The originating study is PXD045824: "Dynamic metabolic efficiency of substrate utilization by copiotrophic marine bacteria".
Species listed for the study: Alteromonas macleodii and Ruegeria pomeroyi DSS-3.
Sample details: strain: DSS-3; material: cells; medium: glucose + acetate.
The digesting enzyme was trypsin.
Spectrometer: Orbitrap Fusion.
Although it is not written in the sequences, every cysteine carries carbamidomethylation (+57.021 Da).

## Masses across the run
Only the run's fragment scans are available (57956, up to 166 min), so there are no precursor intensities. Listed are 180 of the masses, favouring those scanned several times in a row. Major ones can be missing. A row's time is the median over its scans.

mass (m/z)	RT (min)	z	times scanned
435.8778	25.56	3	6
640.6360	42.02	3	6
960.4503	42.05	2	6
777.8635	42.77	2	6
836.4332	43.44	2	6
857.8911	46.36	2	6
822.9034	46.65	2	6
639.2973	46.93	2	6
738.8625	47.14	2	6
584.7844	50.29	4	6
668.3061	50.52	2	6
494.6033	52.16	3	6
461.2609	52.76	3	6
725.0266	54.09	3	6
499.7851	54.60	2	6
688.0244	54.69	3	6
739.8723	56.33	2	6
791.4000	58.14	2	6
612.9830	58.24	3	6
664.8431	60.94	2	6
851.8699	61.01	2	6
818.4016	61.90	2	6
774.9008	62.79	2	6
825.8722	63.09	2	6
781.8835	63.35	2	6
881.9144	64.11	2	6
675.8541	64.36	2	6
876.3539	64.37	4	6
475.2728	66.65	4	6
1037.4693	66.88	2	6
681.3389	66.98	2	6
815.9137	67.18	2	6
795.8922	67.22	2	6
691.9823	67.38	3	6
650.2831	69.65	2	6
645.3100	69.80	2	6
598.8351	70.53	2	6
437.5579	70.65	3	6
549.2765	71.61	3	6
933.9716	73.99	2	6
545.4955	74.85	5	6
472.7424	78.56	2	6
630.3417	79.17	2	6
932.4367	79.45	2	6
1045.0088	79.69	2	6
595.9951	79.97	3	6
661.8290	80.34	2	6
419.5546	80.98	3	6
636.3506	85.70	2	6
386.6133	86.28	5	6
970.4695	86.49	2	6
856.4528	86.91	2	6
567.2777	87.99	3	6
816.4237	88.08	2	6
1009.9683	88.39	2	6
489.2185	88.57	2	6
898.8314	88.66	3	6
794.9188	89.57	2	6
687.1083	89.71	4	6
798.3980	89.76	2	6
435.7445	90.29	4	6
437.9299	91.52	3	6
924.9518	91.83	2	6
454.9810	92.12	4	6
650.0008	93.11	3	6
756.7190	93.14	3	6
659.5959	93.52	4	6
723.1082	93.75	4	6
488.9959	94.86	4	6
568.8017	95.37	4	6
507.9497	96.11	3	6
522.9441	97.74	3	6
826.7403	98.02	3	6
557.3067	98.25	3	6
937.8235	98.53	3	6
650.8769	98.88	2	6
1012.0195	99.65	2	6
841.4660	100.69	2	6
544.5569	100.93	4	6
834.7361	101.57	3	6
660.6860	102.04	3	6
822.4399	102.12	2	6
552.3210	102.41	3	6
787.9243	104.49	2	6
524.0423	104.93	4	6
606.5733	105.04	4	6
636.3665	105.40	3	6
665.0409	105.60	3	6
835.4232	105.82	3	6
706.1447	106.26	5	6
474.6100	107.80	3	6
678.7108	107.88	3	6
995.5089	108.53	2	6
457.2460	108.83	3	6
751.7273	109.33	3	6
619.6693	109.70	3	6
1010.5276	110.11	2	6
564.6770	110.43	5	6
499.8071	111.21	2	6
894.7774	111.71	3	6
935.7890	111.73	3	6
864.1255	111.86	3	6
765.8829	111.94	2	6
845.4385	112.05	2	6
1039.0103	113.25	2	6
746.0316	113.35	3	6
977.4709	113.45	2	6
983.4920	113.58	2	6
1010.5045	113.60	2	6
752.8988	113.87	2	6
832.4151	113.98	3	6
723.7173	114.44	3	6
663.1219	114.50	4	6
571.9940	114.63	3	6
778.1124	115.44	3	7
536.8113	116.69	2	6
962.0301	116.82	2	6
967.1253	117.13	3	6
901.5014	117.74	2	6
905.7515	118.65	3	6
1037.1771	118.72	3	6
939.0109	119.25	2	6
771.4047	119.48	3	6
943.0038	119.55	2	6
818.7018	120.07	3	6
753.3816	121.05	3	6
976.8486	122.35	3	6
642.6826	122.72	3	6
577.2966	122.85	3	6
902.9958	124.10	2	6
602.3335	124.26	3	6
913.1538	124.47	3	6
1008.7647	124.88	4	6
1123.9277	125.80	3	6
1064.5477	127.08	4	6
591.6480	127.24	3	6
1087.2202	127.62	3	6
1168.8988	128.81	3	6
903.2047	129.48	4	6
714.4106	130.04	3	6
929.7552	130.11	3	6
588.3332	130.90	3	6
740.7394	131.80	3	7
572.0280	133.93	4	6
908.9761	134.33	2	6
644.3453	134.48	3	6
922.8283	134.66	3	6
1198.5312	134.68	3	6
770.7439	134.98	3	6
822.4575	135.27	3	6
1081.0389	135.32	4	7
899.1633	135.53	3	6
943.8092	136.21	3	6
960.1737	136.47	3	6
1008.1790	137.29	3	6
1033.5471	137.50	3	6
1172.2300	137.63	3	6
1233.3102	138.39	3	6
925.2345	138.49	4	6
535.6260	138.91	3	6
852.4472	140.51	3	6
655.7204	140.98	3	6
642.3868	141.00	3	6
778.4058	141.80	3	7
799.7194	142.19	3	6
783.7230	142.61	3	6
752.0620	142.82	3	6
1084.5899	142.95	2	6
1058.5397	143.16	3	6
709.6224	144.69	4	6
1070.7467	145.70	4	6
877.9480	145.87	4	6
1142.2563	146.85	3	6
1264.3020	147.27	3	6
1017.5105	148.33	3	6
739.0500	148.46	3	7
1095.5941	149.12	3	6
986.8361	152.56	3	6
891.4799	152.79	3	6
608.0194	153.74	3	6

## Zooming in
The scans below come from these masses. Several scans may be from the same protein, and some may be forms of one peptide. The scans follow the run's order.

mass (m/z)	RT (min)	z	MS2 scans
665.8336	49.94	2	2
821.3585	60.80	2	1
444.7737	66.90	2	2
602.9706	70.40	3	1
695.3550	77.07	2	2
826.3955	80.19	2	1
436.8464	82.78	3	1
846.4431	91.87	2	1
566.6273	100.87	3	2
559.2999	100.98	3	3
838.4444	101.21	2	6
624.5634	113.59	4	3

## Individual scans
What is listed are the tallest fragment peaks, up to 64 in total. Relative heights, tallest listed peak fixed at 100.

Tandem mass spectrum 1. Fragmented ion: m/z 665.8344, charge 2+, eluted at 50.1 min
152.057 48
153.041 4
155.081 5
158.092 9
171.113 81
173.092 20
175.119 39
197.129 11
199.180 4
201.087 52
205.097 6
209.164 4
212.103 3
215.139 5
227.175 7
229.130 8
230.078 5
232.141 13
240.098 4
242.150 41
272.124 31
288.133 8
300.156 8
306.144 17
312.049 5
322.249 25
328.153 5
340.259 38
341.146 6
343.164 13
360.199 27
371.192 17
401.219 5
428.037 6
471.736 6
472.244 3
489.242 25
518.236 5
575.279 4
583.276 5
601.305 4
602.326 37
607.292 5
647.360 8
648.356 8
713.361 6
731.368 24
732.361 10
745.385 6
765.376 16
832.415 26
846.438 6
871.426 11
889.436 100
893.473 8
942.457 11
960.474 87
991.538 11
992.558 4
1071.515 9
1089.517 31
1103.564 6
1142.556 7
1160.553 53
Candidate peptides:
* AVAEAGTELEQGR, probability 0.99
Protein: Zinc uptake regulation protein (zur, Q5LUR7)
Assigned peaks:
m/z 175.119: y1
m/z 232.141: y2
m/z 360.199: y3
m/z 489.242: y4
m/z 602.326: y5
m/z 731.368: y6
m/z 832.415: y7
m/z 889.436: y8
m/z 960.474: y9
m/z 1089.517: y10
m/z 1160.553: y11
m/z 171.113: b2
m/z 242.150: b3
m/z 371.192: b4
m/z 158.092: y1-NH3
m/z 713.361: y6-H2O
m/z 871.426: y8-H2O
m/z 942.457: y9-H2O
m/z 471.736: y9-H2O^2
m/z 1071.515: y10-H2O
m/z 173.092: internal-AE-CO
m/z 201.087: internal-AE
m/z 272.124: internal-AEA
m/z 300.156: internal-VAE

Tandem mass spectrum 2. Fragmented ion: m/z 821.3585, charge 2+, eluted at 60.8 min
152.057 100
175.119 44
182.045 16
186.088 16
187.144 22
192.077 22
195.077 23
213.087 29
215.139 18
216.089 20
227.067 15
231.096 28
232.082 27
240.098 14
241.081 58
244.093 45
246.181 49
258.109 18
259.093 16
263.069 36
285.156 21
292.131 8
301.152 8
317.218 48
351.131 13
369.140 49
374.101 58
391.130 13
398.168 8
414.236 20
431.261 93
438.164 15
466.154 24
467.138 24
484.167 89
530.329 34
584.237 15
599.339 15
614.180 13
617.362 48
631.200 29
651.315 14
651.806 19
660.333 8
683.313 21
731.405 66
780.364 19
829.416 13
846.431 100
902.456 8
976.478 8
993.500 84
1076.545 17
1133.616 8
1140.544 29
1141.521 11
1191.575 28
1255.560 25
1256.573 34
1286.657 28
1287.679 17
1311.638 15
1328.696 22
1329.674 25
Candidate peptides:
* EEQDM[Oxidation]FDNSVNAVK, probability 0.99
Protein: Malate dehydrogenase (mdh, Q5LXE1)
Assigned peaks:
m/z 246.181: y2
m/z 317.218: y3
m/z 431.261: y4
m/z 530.329: y5
m/z 617.362: y6
m/z 731.405: y7
m/z 846.431: y8
m/z 993.500: y9
m/z 1140.544: y10
m/z 1255.560: y11
m/z 259.093: b2
m/z 414.236: y4-NH3
m/z 976.478: y9-NH3
m/z 683.313: y12-H2O^2
m/z 241.081: b2-H2O
m/z 369.140: b3-H2O
m/z 484.167: b4-H2O
m/z 631.200: b5-H2O
m/z 231.096: a2
m/z 186.088: internal-NA
m/z 240.098: internal-EQ-H2O
m/z 244.093: internal-QD
m/z 258.109: internal-EQ
m/z 263.069: internal-DM[Oxidation]
m/z 285.156: internal-VNA
m/z 301.152: internal-NSV
m/z 391.130: internal-QDM[Oxidation]
m/z 1256.573: y11 isotope

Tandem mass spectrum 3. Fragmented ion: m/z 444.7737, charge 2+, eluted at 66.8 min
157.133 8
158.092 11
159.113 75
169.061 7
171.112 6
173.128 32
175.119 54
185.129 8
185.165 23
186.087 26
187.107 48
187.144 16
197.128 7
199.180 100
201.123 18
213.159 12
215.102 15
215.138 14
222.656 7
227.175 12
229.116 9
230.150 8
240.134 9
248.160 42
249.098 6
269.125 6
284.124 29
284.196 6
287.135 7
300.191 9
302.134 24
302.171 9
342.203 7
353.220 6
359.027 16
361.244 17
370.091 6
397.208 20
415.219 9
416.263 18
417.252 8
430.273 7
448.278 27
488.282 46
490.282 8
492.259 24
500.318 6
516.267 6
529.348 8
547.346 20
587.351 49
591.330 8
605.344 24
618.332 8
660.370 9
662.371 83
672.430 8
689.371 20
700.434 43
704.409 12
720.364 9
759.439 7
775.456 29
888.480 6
Candidate peptides:
* IIDVSLTK, probability 0.99
Protein: Malate dehydrogenase (mdh, Q5LXE1)
Assigned peaks:
m/z 248.160: y2
m/z 361.244: y3
m/z 448.278: y4
m/z 547.346: y5
m/z 662.371: y6
m/z 775.456: y7
m/z 227.175: b2
m/z 342.203: b3
m/z 230.150: y2-H2O
m/z 199.180: a2
m/z 284.124: internal-DVS-H2O
m/z 300.191: internal-VSL
m/z 302.134: internal-DVS
m/z 302.171: internal-SLT
m/z 415.219: internal-IDVS

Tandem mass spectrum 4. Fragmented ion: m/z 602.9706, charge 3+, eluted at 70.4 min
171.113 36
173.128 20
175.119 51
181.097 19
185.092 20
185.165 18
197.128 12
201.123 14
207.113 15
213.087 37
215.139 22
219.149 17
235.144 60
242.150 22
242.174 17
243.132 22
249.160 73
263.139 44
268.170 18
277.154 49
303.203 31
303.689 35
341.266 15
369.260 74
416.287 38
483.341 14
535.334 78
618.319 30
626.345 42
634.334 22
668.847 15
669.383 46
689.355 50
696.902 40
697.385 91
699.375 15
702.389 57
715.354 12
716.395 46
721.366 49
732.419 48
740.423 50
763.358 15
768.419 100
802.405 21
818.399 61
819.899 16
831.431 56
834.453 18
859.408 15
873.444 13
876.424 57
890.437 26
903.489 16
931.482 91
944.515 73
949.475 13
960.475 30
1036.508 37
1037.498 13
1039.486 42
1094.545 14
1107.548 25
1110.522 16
Candidate peptides:
* RVLPCAAYCNGELGVK, probability 0.99
Protein: Malate dehydrogenase (mdh, Q5LXE1)
Assigned peaks:
m/z 303.203: y3
m/z 416.287: y4
m/z 716.395: y7
m/z 876.424: y8
m/z 1039.486: y9
m/z 1110.522: y10
m/z 369.260: b3
m/z 626.345: b5
m/z 697.385: b6
m/z 768.419: b7
m/z 931.482: b8
m/z 699.375: y7-NH3
m/z 859.408: y8-NH3
m/z 341.266: a3
m/z 669.383: a6
m/z 740.423: a7
m/z 903.489: a8

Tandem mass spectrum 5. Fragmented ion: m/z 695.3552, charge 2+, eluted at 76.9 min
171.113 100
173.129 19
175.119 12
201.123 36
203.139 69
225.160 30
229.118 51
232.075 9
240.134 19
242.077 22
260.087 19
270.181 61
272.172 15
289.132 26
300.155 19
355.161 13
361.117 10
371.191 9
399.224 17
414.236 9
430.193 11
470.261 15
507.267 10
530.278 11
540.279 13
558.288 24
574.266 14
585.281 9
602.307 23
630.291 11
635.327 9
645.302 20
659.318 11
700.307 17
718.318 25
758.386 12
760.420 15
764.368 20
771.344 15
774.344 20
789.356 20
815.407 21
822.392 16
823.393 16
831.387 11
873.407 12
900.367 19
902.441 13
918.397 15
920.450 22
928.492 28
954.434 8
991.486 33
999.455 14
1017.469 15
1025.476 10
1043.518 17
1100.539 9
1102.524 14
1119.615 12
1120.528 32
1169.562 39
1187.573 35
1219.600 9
Candidate peptides:
* GLVEACKGIDGSLA, probability 0.99
Protein: Malate dehydrogenase (mdh, Q5LXE1)
Assigned peaks:
m/z 203.139: y2
m/z 760.420: y8
m/z 920.450: y9
m/z 991.486: y10
m/z 1120.528: y11
m/z 1219.600: y12
m/z 171.113: b2
m/z 270.181: b3
m/z 399.224: b4
m/z 470.261: b5
m/z 630.291: b6
m/z 758.386: b7
m/z 815.407: b8
m/z 928.492: b9
m/z 1043.518: b10
m/z 1100.539: b11
m/z 1187.573: b12
m/z 902.441: y9-H2O
m/z 1102.524: y11-H2O
m/z 1169.562: b12-H2O
m/z 585.281: b12-H2O^2
m/z 173.129: internal-SL-CO
m/z 201.123: internal-SL
m/z 229.118: internal-VE
m/z 232.075: internal-AC
m/z 242.077: internal-DGS-H2O
m/z 260.087: internal-DGS
m/z 289.132: internal-CK
m/z 300.155: internal-VEA
m/z 361.117: internal-EAC
m/z 414.236: internal-KGID

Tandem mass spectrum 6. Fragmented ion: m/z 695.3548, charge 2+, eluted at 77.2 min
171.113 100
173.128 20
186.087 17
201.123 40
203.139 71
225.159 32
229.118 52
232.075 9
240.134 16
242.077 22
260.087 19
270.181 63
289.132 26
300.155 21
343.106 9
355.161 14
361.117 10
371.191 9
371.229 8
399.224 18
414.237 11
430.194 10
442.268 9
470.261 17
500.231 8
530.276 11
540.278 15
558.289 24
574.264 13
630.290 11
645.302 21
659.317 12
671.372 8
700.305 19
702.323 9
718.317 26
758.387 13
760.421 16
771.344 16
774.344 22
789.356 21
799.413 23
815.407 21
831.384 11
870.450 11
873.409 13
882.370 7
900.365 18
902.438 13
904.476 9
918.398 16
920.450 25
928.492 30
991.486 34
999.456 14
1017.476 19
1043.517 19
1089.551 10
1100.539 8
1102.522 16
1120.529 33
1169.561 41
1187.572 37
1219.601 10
Same precursor as scan 5 and at about the same time. The peaks in common include scan 5's b11, b12, y2, y8, y9, y10, y11 and y12.
Candidate peptides:
* GLVEACKGIDGSLA, probability 0.99
Protein: Malate dehydrogenase (mdh, Q5LXE1)
Assigned peaks:
m/z 203.139: y2
m/z 760.421: y8
m/z 920.450: y9
m/z 991.486: y10
m/z 1120.529: y11
m/z 1219.601: y12
m/z 171.113: b2
m/z 270.181: b3
m/z 399.224: b4
m/z 470.261: b5
m/z 630.290: b6
m/z 758.387: b7
m/z 815.407: b8
m/z 928.492: b9
m/z 1043.517: b10
m/z 1100.539: b11
m/z 1187.572: b12
m/z 902.438: y9-H2O
m/z 1102.522: y11-H2O
m/z 1169.561: b12-H2O
m/z 371.229: a4
m/z 442.268: a5
m/z 173.128: internal-SL-CO
m/z 201.123: internal-SL
m/z 229.118: internal-VE
m/z 232.075: internal-AC
m/z 242.077: internal-DGS-H2O
m/z 260.087: internal-DGS
m/z 289.132: internal-CK
m/z 300.155: internal-VEA
m/z 343.106: internal-EAC-H2O
m/z 361.117: internal-EAC
m/z 414.237: internal-KGID

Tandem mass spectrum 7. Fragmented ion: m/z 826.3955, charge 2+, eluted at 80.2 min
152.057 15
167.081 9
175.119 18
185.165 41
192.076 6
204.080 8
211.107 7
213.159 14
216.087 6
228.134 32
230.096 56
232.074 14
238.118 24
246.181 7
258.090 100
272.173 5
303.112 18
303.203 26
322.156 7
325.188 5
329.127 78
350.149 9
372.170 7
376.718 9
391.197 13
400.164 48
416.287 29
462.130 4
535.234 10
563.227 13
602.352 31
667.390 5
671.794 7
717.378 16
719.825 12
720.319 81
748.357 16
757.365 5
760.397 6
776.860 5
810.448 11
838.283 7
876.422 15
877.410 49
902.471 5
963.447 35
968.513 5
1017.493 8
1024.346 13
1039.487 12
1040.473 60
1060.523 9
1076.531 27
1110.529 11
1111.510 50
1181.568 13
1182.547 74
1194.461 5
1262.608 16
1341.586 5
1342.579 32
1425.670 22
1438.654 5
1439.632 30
Candidate peptides:
* VLPCAAYCN[Deamidated]GELGVK, probability 0.99
Protein: Malate dehydrogenase (mdh, Q5LXE1)
Assigned peaks:
m/z 246.181: y2
m/z 303.203: y3
m/z 416.287: y4
m/z 602.352: y6
m/z 717.378: y7
m/z 877.410: y8
m/z 1040.473: y9
m/z 1111.510: y10
m/z 1182.547: y11
m/z 1342.579: y12
m/z 671.794: y12^2
m/z 1439.632: y13
m/z 720.319: y13^2
m/z 776.860: y14^2
m/z 213.159: b2
m/z 757.365: b7-H2O
m/z 185.165: a2
m/z 204.080: internal-CA-CO
m/z 230.096: internal-PC-CO
m/z 232.074: internal-CA
m/z 258.090: internal-PC
m/z 303.112: internal-CAA
m/z 329.127: internal-PCA
m/z 400.164: internal-PCAA
m/z 462.130: internal-CN[Deamidated]GE
m/z 563.227: internal-PCAAY

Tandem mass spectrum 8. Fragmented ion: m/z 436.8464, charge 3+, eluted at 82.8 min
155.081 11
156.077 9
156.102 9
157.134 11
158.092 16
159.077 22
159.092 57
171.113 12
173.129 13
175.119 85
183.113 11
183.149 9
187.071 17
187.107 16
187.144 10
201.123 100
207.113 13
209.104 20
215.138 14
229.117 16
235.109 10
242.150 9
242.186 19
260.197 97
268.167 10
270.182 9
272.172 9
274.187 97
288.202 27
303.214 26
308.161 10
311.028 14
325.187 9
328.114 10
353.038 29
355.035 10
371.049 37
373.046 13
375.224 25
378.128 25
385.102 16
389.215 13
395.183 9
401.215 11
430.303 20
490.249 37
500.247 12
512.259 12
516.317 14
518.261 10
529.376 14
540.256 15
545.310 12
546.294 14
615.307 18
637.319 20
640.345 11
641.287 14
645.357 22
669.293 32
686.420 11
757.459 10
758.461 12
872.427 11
Candidate peptides: no confident match

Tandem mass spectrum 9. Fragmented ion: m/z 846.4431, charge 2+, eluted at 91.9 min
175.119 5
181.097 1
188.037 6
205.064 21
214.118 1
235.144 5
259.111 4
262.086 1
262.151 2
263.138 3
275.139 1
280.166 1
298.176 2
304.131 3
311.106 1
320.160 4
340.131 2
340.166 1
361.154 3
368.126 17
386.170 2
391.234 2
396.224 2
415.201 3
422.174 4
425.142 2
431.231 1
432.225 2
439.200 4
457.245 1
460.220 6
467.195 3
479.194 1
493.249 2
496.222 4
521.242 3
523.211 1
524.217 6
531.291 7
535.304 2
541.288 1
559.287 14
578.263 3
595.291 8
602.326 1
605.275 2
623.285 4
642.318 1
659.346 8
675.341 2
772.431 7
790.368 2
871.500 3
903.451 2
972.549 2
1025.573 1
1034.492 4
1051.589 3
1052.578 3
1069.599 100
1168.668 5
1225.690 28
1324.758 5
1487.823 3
Candidate peptides:
* GM[Oxidation]YVGVPTVIGAGGIER, probability 0.99
Protein: Malate dehydrogenase (mdh, Q5LXE1)
Assigned peaks:
m/z 175.119: y1
m/z 531.291: y5
m/z 602.326: y6
m/z 659.346: y7
m/z 772.431: y8
m/z 871.500: y9
m/z 972.549: y10
m/z 1069.599: y11
m/z 535.304: y11^2
m/z 1168.668: y12
m/z 1225.690: y13
m/z 1324.758: y14
m/z 1487.823: y15
m/z 205.064: b2
m/z 368.126: b3
m/z 467.195: b4
m/z 524.217: b5
m/z 623.285: b6
m/z 457.245: y4-NH3
m/z 642.318: y7-NH3
m/z 1051.589: y11-H2O
m/z 1052.578: y11-NH3
m/z 304.131: b3-CH4SO
m/z 460.220: b5-CH4SO
m/z 559.287: b6-CH4SO
m/z 605.275: b6-H2O
m/z 340.131: a3
m/z 439.200: a4
m/z 496.222: a5
m/z 595.291: a6
m/z 235.144: internal-YV-CO
m/z 263.138: internal-YV
m/z 280.166: internal-VPT-H2O
m/z 298.176: internal-VPT
m/z 311.106: internal-M[Oxidation]Y
m/z 320.160: internal-YVG

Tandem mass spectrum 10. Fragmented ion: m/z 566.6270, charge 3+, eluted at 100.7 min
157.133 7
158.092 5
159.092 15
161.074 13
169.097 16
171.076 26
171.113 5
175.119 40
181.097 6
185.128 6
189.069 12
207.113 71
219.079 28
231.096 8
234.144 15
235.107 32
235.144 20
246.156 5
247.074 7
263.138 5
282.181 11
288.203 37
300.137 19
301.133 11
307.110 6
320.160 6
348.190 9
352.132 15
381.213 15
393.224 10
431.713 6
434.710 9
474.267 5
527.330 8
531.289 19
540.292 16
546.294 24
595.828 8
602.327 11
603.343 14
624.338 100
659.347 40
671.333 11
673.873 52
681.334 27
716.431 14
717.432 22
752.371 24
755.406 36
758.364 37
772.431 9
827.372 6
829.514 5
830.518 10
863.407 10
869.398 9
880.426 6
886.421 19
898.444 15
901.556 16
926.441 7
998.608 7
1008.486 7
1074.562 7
Candidate peptides: unknown

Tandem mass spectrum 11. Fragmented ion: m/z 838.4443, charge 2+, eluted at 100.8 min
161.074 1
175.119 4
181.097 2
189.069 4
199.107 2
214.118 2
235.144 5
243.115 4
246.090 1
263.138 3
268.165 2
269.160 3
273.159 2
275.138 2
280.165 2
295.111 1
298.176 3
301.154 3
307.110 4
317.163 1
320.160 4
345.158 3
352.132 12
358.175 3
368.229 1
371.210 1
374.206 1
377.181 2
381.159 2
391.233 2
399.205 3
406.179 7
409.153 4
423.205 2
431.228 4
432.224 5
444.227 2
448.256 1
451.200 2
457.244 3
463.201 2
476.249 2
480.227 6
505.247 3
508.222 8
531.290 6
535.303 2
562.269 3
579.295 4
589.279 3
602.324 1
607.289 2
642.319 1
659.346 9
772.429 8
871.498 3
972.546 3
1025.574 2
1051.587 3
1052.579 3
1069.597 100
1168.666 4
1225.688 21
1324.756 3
Relative to scan 9, this peptide measures about 16.00 Da lighter. The peaks in common include scan 9's y8, y9, y10, y11, y11^2, y12, y13 and y14. Moved by the same mass: scan 9's b2 to 189.069, b3 to 352.132, b4 to 451.200, b5 to 508.222, b6 to 607.289.
Candidate peptides:
* GMYVGVPTVIGAGGIER, probability 0.99
Protein: Malate dehydrogenase (mdh, Q5LXE1)
Assigned peaks:
m/z 175.119: y1
m/z 531.290: y5
m/z 602.324: y6
m/z 659.346: y7
m/z 772.429: y8
m/z 871.498: y9
m/z 972.546: y10
m/z 1069.597: y11
m/z 535.303: y11^2
m/z 1168.666: y12
m/z 1225.688: y13
m/z 1324.756: y14
m/z 189.069: b2
m/z 352.132: b3
m/z 451.200: b4
m/z 508.222: b5
m/z 607.289: b6
m/z 457.244: y4-NH3
m/z 642.319: y7-NH3
m/z 1051.587: y11-H2O
m/z 1052.579: y11-NH3
m/z 589.279: b6-H2O
m/z 161.074: a2
m/z 423.205: a4
m/z 480.227: a5
m/z 579.295: a6
m/z 181.097: internal-PT-H2O
m/z 199.107: internal-PT
m/z 235.144: internal-YV-CO
m/z 263.138: internal-YV
m/z 280.165: internal-VPT-H2O
m/z 295.111: internal-MY
m/z 298.176: internal-VPT
m/z 320.160: internal-YVG

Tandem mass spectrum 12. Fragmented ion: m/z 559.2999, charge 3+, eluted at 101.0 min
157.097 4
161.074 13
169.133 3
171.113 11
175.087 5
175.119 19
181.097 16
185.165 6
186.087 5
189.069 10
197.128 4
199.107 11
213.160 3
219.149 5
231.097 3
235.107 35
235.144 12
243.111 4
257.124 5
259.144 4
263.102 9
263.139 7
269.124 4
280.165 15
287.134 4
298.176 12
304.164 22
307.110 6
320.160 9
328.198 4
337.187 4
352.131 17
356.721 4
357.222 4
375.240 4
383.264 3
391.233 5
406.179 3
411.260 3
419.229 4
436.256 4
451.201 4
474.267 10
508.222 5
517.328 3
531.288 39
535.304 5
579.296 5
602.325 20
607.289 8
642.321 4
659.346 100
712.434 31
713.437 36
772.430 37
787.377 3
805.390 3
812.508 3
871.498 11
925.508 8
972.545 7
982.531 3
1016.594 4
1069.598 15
The same neutral mass as scan 11, at another charge and at about the same time. Shared peaks include scan 11's y5, y6, y7, y8, y9, y10, y11 and y11^2.
Candidate peptides:
* GMYVGVPTVIGAGGIER, probability 0.99
Protein: Malate dehydrogenase (mdh, Q5LXE1)
Assigned peaks:
m/z 175.119: y1
m/z 304.164: y2
m/z 474.267: y4
m/z 531.288: y5
m/z 602.325: y6
m/z 659.346: y7
m/z 772.430: y8
m/z 871.498: y9
m/z 436.256: y9^2
m/z 972.545: y10
m/z 1069.598: y11
m/z 535.304: y11^2
m/z 189.069: b2
m/z 352.131: b3
m/z 451.201: b4
m/z 508.222: b5
m/z 607.289: b6
m/z 805.390: b8
m/z 287.134: y2-NH3
m/z 642.321: y7-NH3
m/z 787.377: b8-H2O
m/z 161.074: a2
m/z 579.296: a6
m/z 157.097: internal-VG
m/z 169.133: internal-VP-CO
m/z 171.113: internal-IG
m/z 181.097: internal-PT-H2O
m/z 185.165: internal-VI-CO
m/z 186.087: internal-GAG
m/z 197.128: internal-VP
m/z 199.107: internal-PT
m/z 213.160: internal-VI
m/z 235.144: internal-YV-CO
m/z 263.139: internal-YV
m/z 280.165: internal-VPT-H2O
m/z 298.176: internal-VPT
m/z 320.160: internal-YVG
m/z 411.260: internal-PTVI
m/z 419.229: internal-YVGV

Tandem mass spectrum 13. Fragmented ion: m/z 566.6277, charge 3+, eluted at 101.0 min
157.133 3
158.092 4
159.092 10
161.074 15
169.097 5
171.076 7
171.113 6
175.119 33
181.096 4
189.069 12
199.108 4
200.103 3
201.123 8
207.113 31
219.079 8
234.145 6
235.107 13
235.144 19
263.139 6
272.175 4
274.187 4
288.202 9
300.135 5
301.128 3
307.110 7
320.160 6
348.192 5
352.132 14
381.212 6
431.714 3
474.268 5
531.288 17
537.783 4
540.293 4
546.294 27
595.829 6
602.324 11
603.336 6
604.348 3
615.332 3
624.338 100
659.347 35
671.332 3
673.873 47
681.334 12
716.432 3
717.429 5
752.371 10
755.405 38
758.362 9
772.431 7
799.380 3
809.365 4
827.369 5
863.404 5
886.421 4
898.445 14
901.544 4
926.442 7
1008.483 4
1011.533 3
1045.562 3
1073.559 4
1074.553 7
Candidate peptides: none found

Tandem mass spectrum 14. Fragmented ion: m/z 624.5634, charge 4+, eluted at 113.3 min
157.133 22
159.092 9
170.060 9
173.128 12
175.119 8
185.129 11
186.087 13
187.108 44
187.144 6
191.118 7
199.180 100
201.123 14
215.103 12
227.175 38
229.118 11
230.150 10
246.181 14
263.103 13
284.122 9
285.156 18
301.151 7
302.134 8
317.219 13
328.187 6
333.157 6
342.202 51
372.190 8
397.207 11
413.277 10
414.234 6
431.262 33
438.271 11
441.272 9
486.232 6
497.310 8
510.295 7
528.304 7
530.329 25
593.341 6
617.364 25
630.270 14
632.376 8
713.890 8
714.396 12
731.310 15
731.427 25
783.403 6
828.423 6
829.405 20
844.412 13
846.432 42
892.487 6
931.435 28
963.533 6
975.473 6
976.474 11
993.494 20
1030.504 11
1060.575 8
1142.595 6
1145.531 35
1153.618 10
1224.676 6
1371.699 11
Against scan 2, the neutral mass is about 853.52 Da heavier. Shared peaks include that scan's y2, y3, y4, y5, y6, y8 and y9.
Candidate peptides:
* IIDVSLTKEEQDMFDNSVNAVK, probability 0.99
Protein: Malate dehydrogenase (mdh, Q5LXE1)
Assigned peaks:
m/z 246.181: y2
m/z 317.219: y3
m/z 431.262: y4
m/z 530.329: y5
m/z 617.364: y6
m/z 846.432: y8
m/z 993.494: y9
m/z 227.175: b2
m/z 342.202: b3
m/z 441.272: b4
m/z 528.304: b5
m/z 1371.699: b12
m/z 414.234: y4-NH3
m/z 828.423: y8-H2O
m/z 829.405: y8-NH3
m/z 976.474: y9-NH3
m/z 510.295: b5-H2O
m/z 931.435: b16-NH3^2
m/z 199.180: a2
m/z 413.277: a4
m/z 173.128: internal-SL-CO
m/z 186.087: internal-NA
m/z 187.108: internal-VS
m/z 201.123: internal-SL
m/z 215.103: internal-DV
m/z 229.118: internal-ID
m/z 230.150: internal-TK
m/z 263.103: internal-FD
m/z 284.122: internal-DVS-H2O
m/z 285.156: internal-VNA
m/z 301.151: internal-NSV
m/z 302.134: internal-DVS
m/z 328.187: internal-IDV
m/z 372.190: internal-SVNA

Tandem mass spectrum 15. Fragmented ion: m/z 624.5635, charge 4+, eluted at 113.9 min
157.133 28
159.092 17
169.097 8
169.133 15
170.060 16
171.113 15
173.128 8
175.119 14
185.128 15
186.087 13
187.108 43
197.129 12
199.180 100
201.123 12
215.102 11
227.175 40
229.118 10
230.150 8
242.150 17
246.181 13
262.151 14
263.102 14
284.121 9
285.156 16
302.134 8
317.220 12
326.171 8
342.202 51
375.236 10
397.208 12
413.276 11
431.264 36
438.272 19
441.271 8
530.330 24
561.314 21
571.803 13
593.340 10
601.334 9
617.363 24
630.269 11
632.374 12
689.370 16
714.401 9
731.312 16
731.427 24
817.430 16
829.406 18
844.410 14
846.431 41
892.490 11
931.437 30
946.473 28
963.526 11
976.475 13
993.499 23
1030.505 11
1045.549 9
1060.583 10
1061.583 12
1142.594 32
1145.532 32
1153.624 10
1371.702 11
The same precursor as scan 14. The peaks in common include that scan's b12, y2, y3, y4, y5, y6, y8 and y9.
Candidate peptides:
* IIDVSLTKEEQDMFDNSVNAVK, probability 0.99
Protein: Malate dehydrogenase (mdh, Q5LXE1)
Assigned peaks:
m/z 246.181: y2
m/z 317.220: y3
m/z 431.264: y4
m/z 530.330: y5
m/z 617.363: y6
m/z 846.431: y8
m/z 993.499: y9
m/z 227.175: b2
m/z 342.202: b3
m/z 441.271: b4
m/z 1371.702: b12
m/z 829.406: y8-NH3
m/z 976.475: y9-NH3
m/z 931.437: b16-NH3^2
m/z 199.180: a2
m/z 413.276: a4
m/z 284.121: internal-DVS-H2O
m/z 285.156: internal-VNA
m/z 302.134: internal-DVS

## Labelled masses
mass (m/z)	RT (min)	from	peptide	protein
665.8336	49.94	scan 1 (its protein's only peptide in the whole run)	AVAEAGTELEQGR	zur (rests on one peptide)
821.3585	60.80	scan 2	EEQDM[Oxidation]FDNSVNAVK	mdh
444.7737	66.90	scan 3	IIDVSLTK	mdh
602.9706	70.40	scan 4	RVLPCAAYCNGELGVK	mdh
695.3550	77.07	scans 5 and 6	GLVEACKGIDGSLA	mdh
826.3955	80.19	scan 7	VLPCAAYCN[Deamidated]GELGVK	mdh
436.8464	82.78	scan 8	not assigned	-
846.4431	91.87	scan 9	GM[Oxidation]YVGVPTVIGAGGIER	mdh
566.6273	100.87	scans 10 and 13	not assigned	-
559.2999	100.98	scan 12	GMYVGVPTVIGAGGIER	mdh
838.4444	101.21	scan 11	GMYVGVPTVIGAGGIER	mdh
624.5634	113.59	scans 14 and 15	IIDVSLTKEEQDMFDNSVNAVK	mdh

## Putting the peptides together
- Scans 2, 3, 4, 5, 6, 7, 9, 11, 12, 14 and 15: 7 peptides of Malate dehydrogenase (mdh, Q5LXE1). These scans cover residues 252-320 of its 320 residues.